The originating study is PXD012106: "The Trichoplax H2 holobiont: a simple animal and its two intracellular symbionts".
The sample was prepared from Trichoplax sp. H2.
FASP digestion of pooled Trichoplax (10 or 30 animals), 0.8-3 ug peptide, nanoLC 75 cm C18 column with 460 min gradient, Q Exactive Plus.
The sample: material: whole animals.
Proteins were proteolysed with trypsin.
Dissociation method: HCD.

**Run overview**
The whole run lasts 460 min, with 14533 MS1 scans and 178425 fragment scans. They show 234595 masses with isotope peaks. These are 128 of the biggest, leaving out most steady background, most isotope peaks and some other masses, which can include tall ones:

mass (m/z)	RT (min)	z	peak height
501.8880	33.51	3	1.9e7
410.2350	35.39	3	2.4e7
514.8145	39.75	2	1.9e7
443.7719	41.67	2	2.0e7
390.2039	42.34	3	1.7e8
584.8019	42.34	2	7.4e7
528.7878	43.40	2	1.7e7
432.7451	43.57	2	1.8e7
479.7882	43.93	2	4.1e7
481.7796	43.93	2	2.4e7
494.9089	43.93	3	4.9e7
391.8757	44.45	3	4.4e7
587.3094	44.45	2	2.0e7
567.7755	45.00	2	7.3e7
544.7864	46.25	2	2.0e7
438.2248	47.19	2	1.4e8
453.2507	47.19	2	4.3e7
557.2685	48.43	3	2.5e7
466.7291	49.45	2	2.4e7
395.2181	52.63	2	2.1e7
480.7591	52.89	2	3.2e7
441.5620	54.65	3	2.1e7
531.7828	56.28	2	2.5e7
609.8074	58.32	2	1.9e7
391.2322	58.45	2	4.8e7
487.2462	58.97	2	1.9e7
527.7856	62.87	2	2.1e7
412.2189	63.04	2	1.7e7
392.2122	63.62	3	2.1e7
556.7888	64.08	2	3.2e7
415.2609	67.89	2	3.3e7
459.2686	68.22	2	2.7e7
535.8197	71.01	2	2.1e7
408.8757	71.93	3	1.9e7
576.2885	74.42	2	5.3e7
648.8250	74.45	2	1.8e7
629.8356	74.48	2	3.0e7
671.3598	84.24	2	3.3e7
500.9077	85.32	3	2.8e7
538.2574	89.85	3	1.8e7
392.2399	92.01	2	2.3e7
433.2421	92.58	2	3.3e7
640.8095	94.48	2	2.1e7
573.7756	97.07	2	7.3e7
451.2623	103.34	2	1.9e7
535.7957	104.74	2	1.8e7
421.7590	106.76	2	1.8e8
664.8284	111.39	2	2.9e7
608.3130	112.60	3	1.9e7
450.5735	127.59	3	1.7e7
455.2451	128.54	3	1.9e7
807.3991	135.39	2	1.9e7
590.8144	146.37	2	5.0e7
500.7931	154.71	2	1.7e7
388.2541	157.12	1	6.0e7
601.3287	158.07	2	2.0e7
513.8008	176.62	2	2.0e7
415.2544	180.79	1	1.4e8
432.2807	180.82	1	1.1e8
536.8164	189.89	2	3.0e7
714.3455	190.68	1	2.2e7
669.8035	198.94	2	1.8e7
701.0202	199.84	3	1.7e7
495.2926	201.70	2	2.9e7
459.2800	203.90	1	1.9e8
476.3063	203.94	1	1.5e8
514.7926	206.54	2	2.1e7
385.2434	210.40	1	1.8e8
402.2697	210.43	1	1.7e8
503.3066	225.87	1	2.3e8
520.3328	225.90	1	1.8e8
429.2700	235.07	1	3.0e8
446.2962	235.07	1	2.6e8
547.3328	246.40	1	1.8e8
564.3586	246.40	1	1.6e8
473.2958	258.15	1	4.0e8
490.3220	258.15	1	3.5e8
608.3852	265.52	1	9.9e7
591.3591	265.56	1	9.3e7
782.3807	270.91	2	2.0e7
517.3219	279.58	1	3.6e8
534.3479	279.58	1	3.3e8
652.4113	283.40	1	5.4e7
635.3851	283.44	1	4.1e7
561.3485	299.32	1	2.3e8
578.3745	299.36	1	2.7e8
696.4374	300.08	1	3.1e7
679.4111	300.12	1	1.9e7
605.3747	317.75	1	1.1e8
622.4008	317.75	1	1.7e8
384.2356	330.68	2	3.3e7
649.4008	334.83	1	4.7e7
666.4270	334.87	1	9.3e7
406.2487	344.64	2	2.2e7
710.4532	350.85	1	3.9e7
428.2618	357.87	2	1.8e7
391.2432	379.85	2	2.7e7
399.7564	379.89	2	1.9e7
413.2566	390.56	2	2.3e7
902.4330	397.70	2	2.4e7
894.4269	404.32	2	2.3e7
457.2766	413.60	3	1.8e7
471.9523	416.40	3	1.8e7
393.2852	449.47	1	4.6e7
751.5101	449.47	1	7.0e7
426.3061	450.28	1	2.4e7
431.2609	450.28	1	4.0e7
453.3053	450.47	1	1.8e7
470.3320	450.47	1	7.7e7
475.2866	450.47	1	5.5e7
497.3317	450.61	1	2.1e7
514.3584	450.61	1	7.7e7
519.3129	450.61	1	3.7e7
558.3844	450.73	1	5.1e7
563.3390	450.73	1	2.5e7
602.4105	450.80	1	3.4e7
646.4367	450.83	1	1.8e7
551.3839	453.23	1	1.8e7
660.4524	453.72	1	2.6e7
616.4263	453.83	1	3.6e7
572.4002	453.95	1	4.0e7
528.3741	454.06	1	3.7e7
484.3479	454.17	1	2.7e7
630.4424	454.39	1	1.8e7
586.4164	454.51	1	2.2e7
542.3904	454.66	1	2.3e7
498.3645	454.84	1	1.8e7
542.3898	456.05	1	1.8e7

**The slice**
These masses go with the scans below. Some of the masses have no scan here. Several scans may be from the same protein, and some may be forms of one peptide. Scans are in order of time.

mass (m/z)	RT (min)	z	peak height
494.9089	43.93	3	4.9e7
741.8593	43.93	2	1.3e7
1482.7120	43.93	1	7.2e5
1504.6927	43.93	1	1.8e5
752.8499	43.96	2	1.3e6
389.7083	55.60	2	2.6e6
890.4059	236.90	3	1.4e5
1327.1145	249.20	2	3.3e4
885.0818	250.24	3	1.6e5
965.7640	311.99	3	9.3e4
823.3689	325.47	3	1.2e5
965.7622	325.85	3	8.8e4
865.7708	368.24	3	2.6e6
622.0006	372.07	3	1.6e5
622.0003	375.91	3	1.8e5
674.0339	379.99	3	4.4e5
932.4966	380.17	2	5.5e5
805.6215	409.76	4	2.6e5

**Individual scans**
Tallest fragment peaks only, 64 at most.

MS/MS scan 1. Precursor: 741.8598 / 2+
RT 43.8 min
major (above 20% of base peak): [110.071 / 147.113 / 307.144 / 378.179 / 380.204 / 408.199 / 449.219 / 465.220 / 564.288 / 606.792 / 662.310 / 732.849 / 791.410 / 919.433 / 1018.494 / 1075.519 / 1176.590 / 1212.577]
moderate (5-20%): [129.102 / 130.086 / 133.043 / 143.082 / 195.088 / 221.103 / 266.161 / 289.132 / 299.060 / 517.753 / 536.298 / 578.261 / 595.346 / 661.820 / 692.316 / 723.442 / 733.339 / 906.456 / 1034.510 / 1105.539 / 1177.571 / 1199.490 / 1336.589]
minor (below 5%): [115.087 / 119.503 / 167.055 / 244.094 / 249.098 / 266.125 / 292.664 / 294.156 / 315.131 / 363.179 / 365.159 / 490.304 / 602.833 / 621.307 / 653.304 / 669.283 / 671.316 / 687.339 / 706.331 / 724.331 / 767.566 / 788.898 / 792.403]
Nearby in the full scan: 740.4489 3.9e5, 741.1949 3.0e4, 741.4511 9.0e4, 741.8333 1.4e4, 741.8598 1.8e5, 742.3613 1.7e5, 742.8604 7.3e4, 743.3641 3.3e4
Matches:
1. AAQHGVGAVNEAAC[Carbamidomethyl]K	almost certain
From: Hcy-binding domain-containing protein (TRIADDRAFT_63716, B3RR62, Trichoplax adhaerens)
Peak identities: y1 (147.11), y2 (307.14), y3 (378.18), y4 (449.22), y5 (578.26), y9 (919.43), y10 (1018.49), y11 (1075.52), y12 (1212.58), y12 2+ (606.79), b2 (143.08), b4 (408.20), b5 (465.22), b6 (564.29), b7 (621.31), b9 (791.41), b11 (1034.51), b11 2+ (517.75), b12 (1105.54), y1-H2O (129.10), y1-NH3 (130.09), y2-H2O (289.13), y13-H2O 2+ (661.82), y13-NH3 2+ (662.31), a2 (115.09), a4 (380.20), prec-H2O 2+ (732.85), prec-NH3 2+ (733.34), HG internal (195.09), NE internal (244.09), QH internal (266.13), HGV internal (294.16), NEA internal (315.13), imm H (110.07), imm C(cam) (133.04)

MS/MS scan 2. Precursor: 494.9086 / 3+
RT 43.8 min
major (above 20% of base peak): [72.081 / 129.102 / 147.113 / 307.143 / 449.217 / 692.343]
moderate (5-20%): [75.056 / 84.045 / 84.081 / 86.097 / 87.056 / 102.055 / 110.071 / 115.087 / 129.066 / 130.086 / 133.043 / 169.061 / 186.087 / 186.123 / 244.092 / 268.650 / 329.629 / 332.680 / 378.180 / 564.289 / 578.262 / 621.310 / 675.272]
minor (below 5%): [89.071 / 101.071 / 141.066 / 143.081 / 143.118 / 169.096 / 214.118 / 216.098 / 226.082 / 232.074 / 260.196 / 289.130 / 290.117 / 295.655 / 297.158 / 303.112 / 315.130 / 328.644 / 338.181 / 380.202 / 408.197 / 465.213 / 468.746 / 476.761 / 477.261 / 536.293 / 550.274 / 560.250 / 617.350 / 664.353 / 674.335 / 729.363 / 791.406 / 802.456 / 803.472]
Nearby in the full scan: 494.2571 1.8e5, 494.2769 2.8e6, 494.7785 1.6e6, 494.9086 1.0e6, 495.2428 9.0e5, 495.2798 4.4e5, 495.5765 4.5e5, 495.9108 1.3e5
The same neutral mass as scan 1, at another charge and at about the same time. The peaks in common include scan 1's b4, b6, b7, y1, y2, y3, y4 and y5.
Matches:
1. AAQHGVGAVNEAAC[Carbamidomethyl]K	almost certain
From: Hcy-binding domain-containing protein (TRIADDRAFT_63716, B3RR62, Trichoplax adhaerens)
Peak identities: y1 (147.11), y2 (307.14), y3 (378.18), y4 (449.22), y5 (578.26), b2 (143.08), b4 (408.20), b6 (564.29), b7 (621.31), b8 (692.34), y1-H2O (129.10), y1-NH3 (130.09), y2-H2O (289.13), y2-NH3 (290.12), y5-H2O (560.25), y6-NH3 (675.27), b8-H2O (674.34), a2 (115.09), a4 (380.20), a6 (536.29), a8 (664.35), GA internal (129.07), VN-CO internal (186.12), VN internal (214.12), NE-CO internal (216.10), NE-H2O internal (226.08), AC[Carbamidomethyl] internal (232.07), NE internal (244.09), AAC[Carbamidomethyl] internal (303.11), NEA internal (315.13), imm V (72.08), imm E-H2O (84.05), imm K-NH3 (84.08), imm N (87.06), imm Q (101.07), imm E (102.06), imm H (110.07), imm C(cam) (133.04)

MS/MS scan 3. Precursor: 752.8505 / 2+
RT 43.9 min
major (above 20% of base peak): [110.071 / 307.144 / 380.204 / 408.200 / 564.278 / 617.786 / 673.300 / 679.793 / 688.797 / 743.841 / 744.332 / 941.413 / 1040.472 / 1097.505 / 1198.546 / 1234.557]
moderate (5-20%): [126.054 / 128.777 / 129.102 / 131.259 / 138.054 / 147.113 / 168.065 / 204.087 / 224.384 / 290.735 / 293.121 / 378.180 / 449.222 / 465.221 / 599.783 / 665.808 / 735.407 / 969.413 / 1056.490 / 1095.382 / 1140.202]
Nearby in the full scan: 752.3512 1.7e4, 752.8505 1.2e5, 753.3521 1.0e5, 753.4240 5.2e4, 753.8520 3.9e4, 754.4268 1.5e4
Against scan 1, the neutral mass is about 21.98 Da heavier. The peaks in common include scan 1's b4, b5, y1, y2, y3 and y4. Shifted by that mass: that scan's b11 to 1056.49, y9 to 941.41, y10 to 1040.47, y11 to 1097.51, y12 to 1234.56.
Matches:
1. AAQHGVGAVNEAAC[Carbamidomethyl]K plus a sodium ion in place of a proton (+21.982 Da), site not determined	highly likely
From: Hcy-binding domain-containing protein (TRIADDRAFT_63716, B3RR62, Trichoplax adhaerens)
Peak identities: y1 (147.11), y2 (307.14), y3 (378.18), y4 (449.22), y9 (941.41), y10 (1040.47), y11 (1097.51), y12 (1234.56), y12 2+ (617.79), b4 (408.20), b5 (465.22), b11 (1056.49), b13 (1198.55), b13 2+ (599.78), b14 2+ (679.79), y1-H2O (129.10), y13-NH3 2+ (673.30), a4 (380.20), prec-H2O 2+ (743.84), prec-NH3 2+ (744.33), imm H (110.07)

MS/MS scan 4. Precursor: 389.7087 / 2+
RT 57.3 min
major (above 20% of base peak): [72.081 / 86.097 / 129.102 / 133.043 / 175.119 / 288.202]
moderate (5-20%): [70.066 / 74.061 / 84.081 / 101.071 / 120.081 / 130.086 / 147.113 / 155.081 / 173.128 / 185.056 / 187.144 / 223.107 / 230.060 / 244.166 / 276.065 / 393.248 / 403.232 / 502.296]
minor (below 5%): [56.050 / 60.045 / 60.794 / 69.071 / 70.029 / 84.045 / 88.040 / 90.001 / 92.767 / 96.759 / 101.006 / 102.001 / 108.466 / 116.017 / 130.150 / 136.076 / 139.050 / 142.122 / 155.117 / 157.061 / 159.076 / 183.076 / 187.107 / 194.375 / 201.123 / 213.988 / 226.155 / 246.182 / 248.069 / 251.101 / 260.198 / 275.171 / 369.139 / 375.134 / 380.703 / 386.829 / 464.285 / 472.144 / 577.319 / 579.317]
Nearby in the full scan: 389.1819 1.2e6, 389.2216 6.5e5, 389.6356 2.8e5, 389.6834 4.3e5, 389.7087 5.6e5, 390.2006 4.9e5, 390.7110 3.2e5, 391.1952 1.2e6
Matches:
1. QADAFVK	highly likely
From: Hcy-binding domain-containing protein (TRIADDRAFT_63716, B3RR62, Trichoplax adhaerens)
Peak identities: y1 (147.11), y2 (246.18), y3 (393.25), y4 (464.29), y5 (579.32), y1-H2O (129.10), y1-NH3 (130.09), b2-NH3 (183.08), b4-NH3 (369.14), a1 (101.07), prec-H2O 2+ (380.70), imm V (72.08), imm Q-NH3 (84.05), imm K-NH3 (84.08), imm D (88.04), imm F (120.08)

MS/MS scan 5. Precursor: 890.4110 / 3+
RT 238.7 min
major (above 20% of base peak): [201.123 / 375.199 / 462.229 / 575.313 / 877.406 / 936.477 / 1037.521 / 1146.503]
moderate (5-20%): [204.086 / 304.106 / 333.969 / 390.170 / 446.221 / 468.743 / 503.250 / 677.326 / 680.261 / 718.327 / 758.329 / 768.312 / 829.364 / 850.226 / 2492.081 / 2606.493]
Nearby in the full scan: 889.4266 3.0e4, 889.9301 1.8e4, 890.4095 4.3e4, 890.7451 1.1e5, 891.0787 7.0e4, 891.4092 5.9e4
Matches:
1. EVANEGDALIAGGM[Oxidation]C[Carbamidomethyl]QTPTYLSGGNK	about even
From: Hcy-binding domain-containing protein (TRIADDRAFT_63716, B3RR62, Trichoplax adhaerens), if the peptide is right
Peak identities: y4 (375.20), y5 (462.23), y6 (575.31), y9 (936.48), y9 2+ (468.74), y10 (1037.52), y16 2+ (829.36), b8-H2O (768.31), a2 (201.12)

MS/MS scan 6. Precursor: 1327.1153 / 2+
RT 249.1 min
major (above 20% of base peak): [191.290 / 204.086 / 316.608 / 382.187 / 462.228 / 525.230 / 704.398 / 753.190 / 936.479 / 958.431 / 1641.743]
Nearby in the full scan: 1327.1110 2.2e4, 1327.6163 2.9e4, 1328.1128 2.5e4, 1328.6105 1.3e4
Matches:
1. EVANEGDALIAGGMC[Carbamidomethyl]QTPTYLSGGNK	about even
From: Hcy-binding domain-containing protein (TRIADDRAFT_63716, B3RR62, Trichoplax adhaerens), if the peptide is right
Peak identities: y5 (462.23), y9 (936.48), y16 (1641.74), b5-H2O (525.23)

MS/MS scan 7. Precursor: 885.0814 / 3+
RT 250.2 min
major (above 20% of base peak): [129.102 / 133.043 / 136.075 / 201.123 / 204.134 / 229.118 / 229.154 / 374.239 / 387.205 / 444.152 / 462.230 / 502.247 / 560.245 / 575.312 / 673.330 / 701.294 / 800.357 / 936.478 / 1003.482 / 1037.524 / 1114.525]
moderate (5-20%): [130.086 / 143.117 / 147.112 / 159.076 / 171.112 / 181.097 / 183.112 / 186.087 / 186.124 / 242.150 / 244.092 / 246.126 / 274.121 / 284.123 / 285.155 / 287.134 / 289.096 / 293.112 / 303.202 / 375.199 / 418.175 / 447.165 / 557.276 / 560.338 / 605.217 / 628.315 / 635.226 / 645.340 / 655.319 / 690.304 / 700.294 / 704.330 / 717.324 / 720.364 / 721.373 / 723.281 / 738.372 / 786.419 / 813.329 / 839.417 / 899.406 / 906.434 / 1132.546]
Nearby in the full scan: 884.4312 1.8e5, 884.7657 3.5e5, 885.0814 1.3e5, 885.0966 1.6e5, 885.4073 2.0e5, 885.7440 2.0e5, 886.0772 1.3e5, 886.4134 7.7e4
Matches:
1. EVANEGDALIAGGMC[Carbamidomethyl]QTPTYLSGGNK	highly likely
From: Hcy-binding domain-containing protein (TRIADDRAFT_63716, B3RR62, Trichoplax adhaerens)
Peak identities: y1 (147.11), y4 (375.20), y5 (462.23), y6 (575.31), y7 (738.37), y8 (839.42), y9 (936.48), y10 (1037.52), b2 (229.12), b9 (899.41), y1-H2O (129.10), y1-NH3 (130.09), y7-H2O (720.36), a2 (201.12), AGG internal (186.09), IAG internal (242.15), GDA internal (244.09), VAN internal (285.16), imm C(cam) (133.04), imm Y (136.08)

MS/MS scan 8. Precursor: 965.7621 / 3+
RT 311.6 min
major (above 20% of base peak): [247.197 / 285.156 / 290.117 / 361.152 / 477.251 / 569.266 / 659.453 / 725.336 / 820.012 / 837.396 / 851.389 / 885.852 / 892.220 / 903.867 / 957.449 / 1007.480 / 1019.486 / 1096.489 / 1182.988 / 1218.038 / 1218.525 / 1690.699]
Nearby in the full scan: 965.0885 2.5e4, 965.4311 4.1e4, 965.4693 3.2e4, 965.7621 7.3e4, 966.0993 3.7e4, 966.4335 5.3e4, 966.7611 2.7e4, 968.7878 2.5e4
Matches:
1. TGMAVAATLC[Carbamidomethyl]IN[Deamidated]DEGDMHGVSTADC[Carbamidomethyl]AVK	about even
2. TGMAVAATLC[Carbamidomethyl]INDEGDMHGVSTADC[Carbamidomethyl]AVK as its M+1 isotope	less likely
From: Hcy-binding domain-containing protein (TRIADDRAFT_63716, B3RR62, Trichoplax adhaerens), if the peptide is right
Peak identities, assuming the first: y4 (477.25), y8 (851.39), y10 (1007.48), y17 2+ (903.87), y23 2+ (1218.53), b3 (290.12), b4 (361.15)

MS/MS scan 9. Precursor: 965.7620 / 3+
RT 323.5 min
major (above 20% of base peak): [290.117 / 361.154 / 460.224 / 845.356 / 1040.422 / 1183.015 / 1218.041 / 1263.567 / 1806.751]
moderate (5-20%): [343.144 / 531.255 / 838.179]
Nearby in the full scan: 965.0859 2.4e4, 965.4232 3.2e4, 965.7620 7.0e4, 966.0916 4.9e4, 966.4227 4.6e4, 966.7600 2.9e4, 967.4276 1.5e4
Matches:
1. TGMAVAATLC[Carbamidomethyl]IN[Deamidated]DEGDMHGVSTADC[Carbamidomethyl]AVK	about even
From: Hcy-binding domain-containing protein (TRIADDRAFT_63716, B3RR62, Trichoplax adhaerens), if the peptide is right
Peak identities: y17 (1806.75), y19 2+ (1040.42), y22 2+ (1183.02), b3 (290.12), b4 (361.15), b5 (460.22), b6 (531.26), b4-H2O (343.14)

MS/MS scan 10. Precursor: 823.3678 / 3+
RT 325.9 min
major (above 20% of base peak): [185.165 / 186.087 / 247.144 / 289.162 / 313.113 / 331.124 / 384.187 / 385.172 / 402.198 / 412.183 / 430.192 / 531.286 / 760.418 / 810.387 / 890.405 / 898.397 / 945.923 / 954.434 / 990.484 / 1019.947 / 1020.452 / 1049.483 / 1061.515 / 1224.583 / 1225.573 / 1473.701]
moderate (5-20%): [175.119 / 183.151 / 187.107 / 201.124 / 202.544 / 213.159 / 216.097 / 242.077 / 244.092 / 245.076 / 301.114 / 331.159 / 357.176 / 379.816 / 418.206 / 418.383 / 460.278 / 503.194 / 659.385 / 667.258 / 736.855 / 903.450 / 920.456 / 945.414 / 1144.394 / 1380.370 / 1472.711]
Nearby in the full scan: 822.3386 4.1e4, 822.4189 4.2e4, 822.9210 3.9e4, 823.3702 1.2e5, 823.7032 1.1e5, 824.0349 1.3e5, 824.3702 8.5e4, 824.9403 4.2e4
Matches:
1. AGSDVMQC[Carbamidomethyl]FTFYASEDKLENR	almost certain
From: Hcy-binding domain-containing protein (TRIADDRAFT_63716, B3RR62, Trichoplax adhaerens)
Peak identities: y1 (175.12), y2 (289.16), y3 (418.21), y4 (531.29), y5 (659.39), y7 (903.45), y8 (990.48), y9 (1061.52), y10 (1224.58), y12 (1472.71), y12 2+ (736.86), y13 2+ (810.39), y14 2+ (890.41), y15 2+ (954.43), y16 2+ (1019.95), b3 (216.10), b4 (331.12), b5 (430.19), y15-NH3 2+ (945.92), b4-H2O (313.11), b5-H2O (412.18), a5 (402.20), EN internal (244.09), ED internal (245.08), LEN internal (357.18), y16 2+ iso1 (1020.45)

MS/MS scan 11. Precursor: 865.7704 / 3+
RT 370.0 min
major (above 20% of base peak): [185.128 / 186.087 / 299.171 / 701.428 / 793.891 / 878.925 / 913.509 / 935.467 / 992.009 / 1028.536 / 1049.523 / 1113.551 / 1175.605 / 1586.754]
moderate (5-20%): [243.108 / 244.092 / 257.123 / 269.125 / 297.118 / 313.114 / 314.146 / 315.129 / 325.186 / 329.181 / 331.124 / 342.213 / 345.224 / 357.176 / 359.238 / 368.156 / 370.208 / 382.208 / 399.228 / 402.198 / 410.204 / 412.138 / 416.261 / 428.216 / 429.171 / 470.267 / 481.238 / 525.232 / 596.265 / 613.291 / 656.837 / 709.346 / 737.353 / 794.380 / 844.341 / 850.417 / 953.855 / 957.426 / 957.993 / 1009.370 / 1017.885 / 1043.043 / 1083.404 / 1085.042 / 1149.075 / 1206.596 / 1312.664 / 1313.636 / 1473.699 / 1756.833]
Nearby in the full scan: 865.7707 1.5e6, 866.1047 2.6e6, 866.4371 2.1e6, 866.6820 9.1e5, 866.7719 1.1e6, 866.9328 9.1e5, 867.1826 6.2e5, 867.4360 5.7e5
Matches:
1. LANAGADIIGINC[Carbamidomethyl]HFDPDATLAGIR	almost certain
From: Hcy-binding domain-containing protein (TRIADDRAFT_63716, B3RR62, Trichoplax adhaerens)
Peak identities: y3 (345.22), y4 (416.26), y7 (701.43), y9 (913.51), y10 (1028.54), y11 (1175.61), y12 (1312.66), y12 2+ (656.84), y15 2+ (850.42), y16 (1756.83), y16 2+ (878.93), y17 2+ (935.47), y18 2+ (992.01), y19 2+ (1049.52), y20 2+ (1085.04), y21 2+ (1113.55), y22 2+ (1149.08), b2 (185.13), b3 (299.17), b4 (370.21), b7 (613.29), y7-H2O 2+ (342.21), b5-NH3 (410.20), b6-NH3 (481.24), b7-NH3 (596.27), b8-NH3 (709.35), AN internal (186.09), NAG internal (243.11), GAD internal (244.09), ANA internal (257.12), ANAG internal (314.15), AGAD internal (315.13), GADI internal (357.18), NC[Carbamidomethyl]H internal (412.14)

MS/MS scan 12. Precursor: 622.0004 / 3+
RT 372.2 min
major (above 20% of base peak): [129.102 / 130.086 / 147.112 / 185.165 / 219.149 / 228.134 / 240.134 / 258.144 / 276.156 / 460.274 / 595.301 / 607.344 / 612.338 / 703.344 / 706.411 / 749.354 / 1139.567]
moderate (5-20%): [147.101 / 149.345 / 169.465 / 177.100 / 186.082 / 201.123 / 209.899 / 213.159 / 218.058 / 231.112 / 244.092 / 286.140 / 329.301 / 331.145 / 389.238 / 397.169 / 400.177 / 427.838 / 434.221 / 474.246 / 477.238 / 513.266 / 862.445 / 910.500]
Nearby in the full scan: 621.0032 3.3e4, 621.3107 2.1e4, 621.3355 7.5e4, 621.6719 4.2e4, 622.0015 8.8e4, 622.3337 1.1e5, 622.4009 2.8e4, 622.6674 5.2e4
Matches:
1. LNEGVVIGDGGFVFALEK	almost certain
From: Hcy-binding domain-containing protein (TRIADDRAFT_63716, B3RR62, Trichoplax adhaerens)
Peak identities: y1 (147.11), y2 (276.16), y3 (389.24), y4 (460.27), y5 (607.34), y6 (706.41), y8 (910.50), y11 (1139.57), b2 (228.13), b5 (513.27), b6 (612.34), y1-H2O (129.10), y1-NH3 (130.09), y2-H2O (258.14), b4-NH3 (397.17), b6-NH3 (595.30), VI-CO internal (185.17), VI internal (213.16), NE internal (244.09), EGV internal (286.14)

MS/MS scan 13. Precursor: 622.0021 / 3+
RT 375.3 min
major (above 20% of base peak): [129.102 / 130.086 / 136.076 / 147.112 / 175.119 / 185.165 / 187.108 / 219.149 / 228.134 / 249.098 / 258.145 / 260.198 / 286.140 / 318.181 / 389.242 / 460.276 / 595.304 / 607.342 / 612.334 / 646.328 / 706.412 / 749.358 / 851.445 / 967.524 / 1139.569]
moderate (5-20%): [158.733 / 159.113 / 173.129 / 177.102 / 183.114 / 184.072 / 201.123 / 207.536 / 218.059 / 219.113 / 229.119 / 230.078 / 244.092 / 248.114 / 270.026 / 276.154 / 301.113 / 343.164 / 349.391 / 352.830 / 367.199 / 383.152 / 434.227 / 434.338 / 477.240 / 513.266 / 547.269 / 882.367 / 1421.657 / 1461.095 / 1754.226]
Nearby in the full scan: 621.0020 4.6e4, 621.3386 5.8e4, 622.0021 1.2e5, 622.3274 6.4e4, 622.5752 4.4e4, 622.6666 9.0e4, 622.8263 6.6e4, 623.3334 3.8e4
The same precursor as scan 12, but 3 min later. Recurring here: scan 12's b6, y1, y2, y3, y4, y5, y6 and y11.
Matches:
1. LNEGVVIGDGGFVFALEK	almost certain
From: Hcy-binding domain-containing protein (TRIADDRAFT_63716, B3RR62, Trichoplax adhaerens)
Peak identities: y1 (147.11), y2 (276.15), y3 (389.24), y4 (460.28), y5 (607.34), y6 (706.41), y9 (967.52), y11 (1139.57), b2 (228.13), b5 (513.27), b6 (612.33), y1-H2O (129.10), y1-NH3 (130.09), y2-H2O (258.15), b6-NH3 (595.30), GDG internal (230.08), EGV internal (286.14), NEG internal (301.11), VFA internal (318.18)

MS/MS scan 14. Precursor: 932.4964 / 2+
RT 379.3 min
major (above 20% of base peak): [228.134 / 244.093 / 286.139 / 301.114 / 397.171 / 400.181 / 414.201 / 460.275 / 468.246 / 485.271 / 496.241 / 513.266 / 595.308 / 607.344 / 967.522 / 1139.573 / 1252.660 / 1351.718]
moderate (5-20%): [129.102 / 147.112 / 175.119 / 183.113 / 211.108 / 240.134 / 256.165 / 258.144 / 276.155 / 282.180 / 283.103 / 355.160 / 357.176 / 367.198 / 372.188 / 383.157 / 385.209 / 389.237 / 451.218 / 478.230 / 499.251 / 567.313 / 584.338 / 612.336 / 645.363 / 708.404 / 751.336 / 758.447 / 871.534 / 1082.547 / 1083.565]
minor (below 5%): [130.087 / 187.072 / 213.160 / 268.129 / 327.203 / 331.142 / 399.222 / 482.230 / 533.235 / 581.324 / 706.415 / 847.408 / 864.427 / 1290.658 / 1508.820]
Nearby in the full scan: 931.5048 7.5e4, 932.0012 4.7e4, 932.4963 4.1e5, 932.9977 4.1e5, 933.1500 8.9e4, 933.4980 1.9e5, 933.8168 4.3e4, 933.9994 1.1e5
The same neutral mass as scan 12, in a different charge state, but 7 min later. The peaks in common include scan 12's b6, y1, y2, y3, y4, y5, y6 and y11.
Matches:
1. LNEGVVIGDGGFVFALEK	almost certain
From: Hcy-binding domain-containing protein (TRIADDRAFT_63716, B3RR62, Trichoplax adhaerens)
Peak identities: y1 (147.11), y2 (276.16), y3 (389.24), y4 (460.28), y5 (607.34), y6 (706.42), y9 (967.52), y10 (1082.55), y11 (1139.57), y12 (1252.66), y13 (1351.72), b2 (228.13), b3 (357.18), b4 (414.20), b5 (513.27), b6 (612.34), y1-H2O (129.10), y1-NH3 (130.09), y2-H2O (258.14), b2-NH3 (211.11), b4-NH3 (397.17), b5-NH3 (496.24), b6-NH3 (595.31), a5 (485.27), a6 (584.34), EG internal (187.07), VI internal (213.16), NE internal (244.09), GVV internal (256.17), EGV-H2O internal (268.13), NEG-H2O internal (283.10), EGV internal (286.14), NEG internal (301.11), EGVV internal (385.21), NEGV internal (400.18)

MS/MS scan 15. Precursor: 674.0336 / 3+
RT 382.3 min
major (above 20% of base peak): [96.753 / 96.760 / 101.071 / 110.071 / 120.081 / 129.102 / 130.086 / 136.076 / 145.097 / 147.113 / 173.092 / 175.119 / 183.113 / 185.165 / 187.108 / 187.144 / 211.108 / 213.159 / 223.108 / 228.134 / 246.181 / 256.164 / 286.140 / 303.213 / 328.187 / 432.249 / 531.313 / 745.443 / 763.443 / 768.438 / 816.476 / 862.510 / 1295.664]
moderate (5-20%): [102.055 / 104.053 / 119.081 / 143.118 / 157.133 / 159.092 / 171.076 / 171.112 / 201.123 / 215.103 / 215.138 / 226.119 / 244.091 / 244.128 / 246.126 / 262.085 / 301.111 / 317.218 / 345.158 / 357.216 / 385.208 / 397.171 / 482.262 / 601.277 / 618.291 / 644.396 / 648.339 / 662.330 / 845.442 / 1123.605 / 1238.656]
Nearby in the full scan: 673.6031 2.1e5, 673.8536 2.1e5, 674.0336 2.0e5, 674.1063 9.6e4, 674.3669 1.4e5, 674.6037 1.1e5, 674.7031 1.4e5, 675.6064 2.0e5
Against scan 13, the neutral mass is about 156.09 Da heavier. Recurring here: that scan's b2. Moved by the same mass: that scan's y1 to 303.21 (y2 here), y2 to 432.25 (y3 here), y5 to 763.44 (y6 here), y6 to 862.51 (y7 here), y9 to 1123.61 (y10 here).
Matches:
1. LNEGVVIGDGGFVFALEKR	almost certain
From: Hcy-binding domain-containing protein (TRIADDRAFT_63716, B3RR62, Trichoplax adhaerens)
Peak identities: y1 (175.12), y2 (303.21), y3 (432.25), y6 (763.44), y7 (862.51), y10 (1123.61), y11 (1238.66), y12 (1295.66), y12 2+ (648.34), b2 (228.13), y6-H2O (745.44), b2-NH3 (211.11), b4-NH3 (397.17), GVV internal (256.16), EGV internal (286.14), NEG internal (301.11), EGVV internal (385.21), imm E (102.06), imm F (120.08)

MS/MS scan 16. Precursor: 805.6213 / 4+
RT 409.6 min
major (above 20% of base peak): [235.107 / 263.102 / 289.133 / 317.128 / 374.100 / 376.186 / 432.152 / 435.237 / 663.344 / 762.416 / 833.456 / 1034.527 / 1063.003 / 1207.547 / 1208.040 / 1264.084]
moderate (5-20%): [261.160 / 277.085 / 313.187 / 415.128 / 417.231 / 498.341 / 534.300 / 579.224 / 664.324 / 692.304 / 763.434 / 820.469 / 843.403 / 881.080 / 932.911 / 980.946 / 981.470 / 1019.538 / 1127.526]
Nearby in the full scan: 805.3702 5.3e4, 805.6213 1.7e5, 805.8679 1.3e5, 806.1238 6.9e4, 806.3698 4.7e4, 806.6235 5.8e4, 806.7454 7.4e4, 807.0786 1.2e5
Matches:
1. C[Carbamidomethyl]GVDFLIC[Carbamidomethyl]EYFEHVEEATWAVEVC[Carbamidomethyl]KK as its M+1 isotope	almost certain
From: Hcy-binding domain-containing protein (TRIADDRAFT_63716, B3RR62, Trichoplax adhaerens)
Peak identities: y3 (435.24), y4 (534.30), y5 (663.34), y6 (762.42), y7 (833.46), y7 2+ (417.23), y8 (1019.54), y14 2+ (843.40), y16 2+ (981.47), y17 2+ (1063.00), y18 2+ (1127.53), y19 2+ (1207.55), y20 2+ (1264.08), b3 (317.13), b4 (432.15), b5 (579.22), b6 (692.30), a3 (289.13), DF-CO internal (235.11), FL internal (261.16), DF internal (263.10), DFL internal (376.19), y19 2+ iso1 (1208.04)

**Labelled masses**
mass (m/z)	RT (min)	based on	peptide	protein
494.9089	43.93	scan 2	AAQHGVGAVNEAAC[Carbamidomethyl]K	Hcy-binding domain-containing protein (B3RR62)
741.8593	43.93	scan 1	AAQHGVGAVNEAAC[Carbamidomethyl]K	Hcy-binding domain-containing protein (B3RR62)
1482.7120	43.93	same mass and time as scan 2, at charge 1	AAQHGVGAVNEAAC[Carbamidomethyl]K	Hcy-binding domain-containing protein (B3RR62)
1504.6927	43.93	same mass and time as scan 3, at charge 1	AAQHGVGAVNEAAC[Carbamidomethyl]K and a sodium ion in place of a proton (+21.982 Da), position not fixed by the fragments	Hcy-binding domain-containing protein (B3RR62)
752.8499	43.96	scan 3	AAQHGVGAVNEAAC[Carbamidomethyl]K + a sodium ion in place of a proton (+21.982 Da) (site open)	Hcy-binding domain-containing protein (B3RR62)
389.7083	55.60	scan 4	QADAFVK	Hcy-binding domain-containing protein (B3RR62)
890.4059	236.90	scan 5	EVANEGDALIAGGM[Oxidation]C[Carbamidomethyl]QTPTYLSGGNK (uncertain)	Hcy-binding domain-containing protein (B3RR62), if the peptide is right
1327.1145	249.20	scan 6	EVANEGDALIAGGMC[Carbamidomethyl]QTPTYLSGGNK (uncertain)	Hcy-binding domain-containing protein (B3RR62), if the peptide is right
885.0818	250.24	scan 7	EVANEGDALIAGGMC[Carbamidomethyl]QTPTYLSGGNK	Hcy-binding domain-containing protein (B3RR62)
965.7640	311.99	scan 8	TGMAVAATLC[Carbamidomethyl]IN[Deamidated]DEGDMHGVSTADC[Carbamidomethyl]AVK (uncertain)	Hcy-binding domain-containing protein (B3RR62), if the peptide is right
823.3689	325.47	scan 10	AGSDVMQC[Carbamidomethyl]FTFYASEDKLENR	Hcy-binding domain-containing protein (B3RR62)
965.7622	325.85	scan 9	TGMAVAATLC[Carbamidomethyl]IN[Deamidated]DEGDMHGVSTADC[Carbamidomethyl]AVK (only a guess)	Hcy-binding domain-containing protein (B3RR62), if the peptide is right
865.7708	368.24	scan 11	LANAGADIIGINC[Carbamidomethyl]HFDPDATLAGIR	Hcy-binding domain-containing protein (B3RR62)
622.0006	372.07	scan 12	LNEGVVIGDGGFVFALEK	Hcy-binding domain-containing protein (B3RR62)
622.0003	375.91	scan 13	LNEGVVIGDGGFVFALEK	Hcy-binding domain-containing protein (B3RR62)
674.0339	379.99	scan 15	LNEGVVIGDGGFVFALEKR	Hcy-binding domain-containing protein (B3RR62)
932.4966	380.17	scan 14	LNEGVVIGDGGFVFALEK	Hcy-binding domain-containing protein (B3RR62)
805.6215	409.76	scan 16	C[Carbamidomethyl]GVDFLIC[Carbamidomethyl]EYFEHVEEATWAVEVC[Carbamidomethyl]KK as its M+1 isotope	Hcy-binding domain-containing protein (B3RR62)

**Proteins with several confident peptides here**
- Scans 1, 2, 3, 4, 7, 10, 11, 12, 13, 14, 15 and 16: 8 peptides of Hcy-binding domain-containing protein (TRIADDRAFT_63716, B3RR62, Trichoplax adhaerens). These scans cover residues 59-77, 107-127, 131-145, 149-174, 184-216 and 245-269 of its 441 residues. Scans 5, 6, 8 and 9 may belong here too.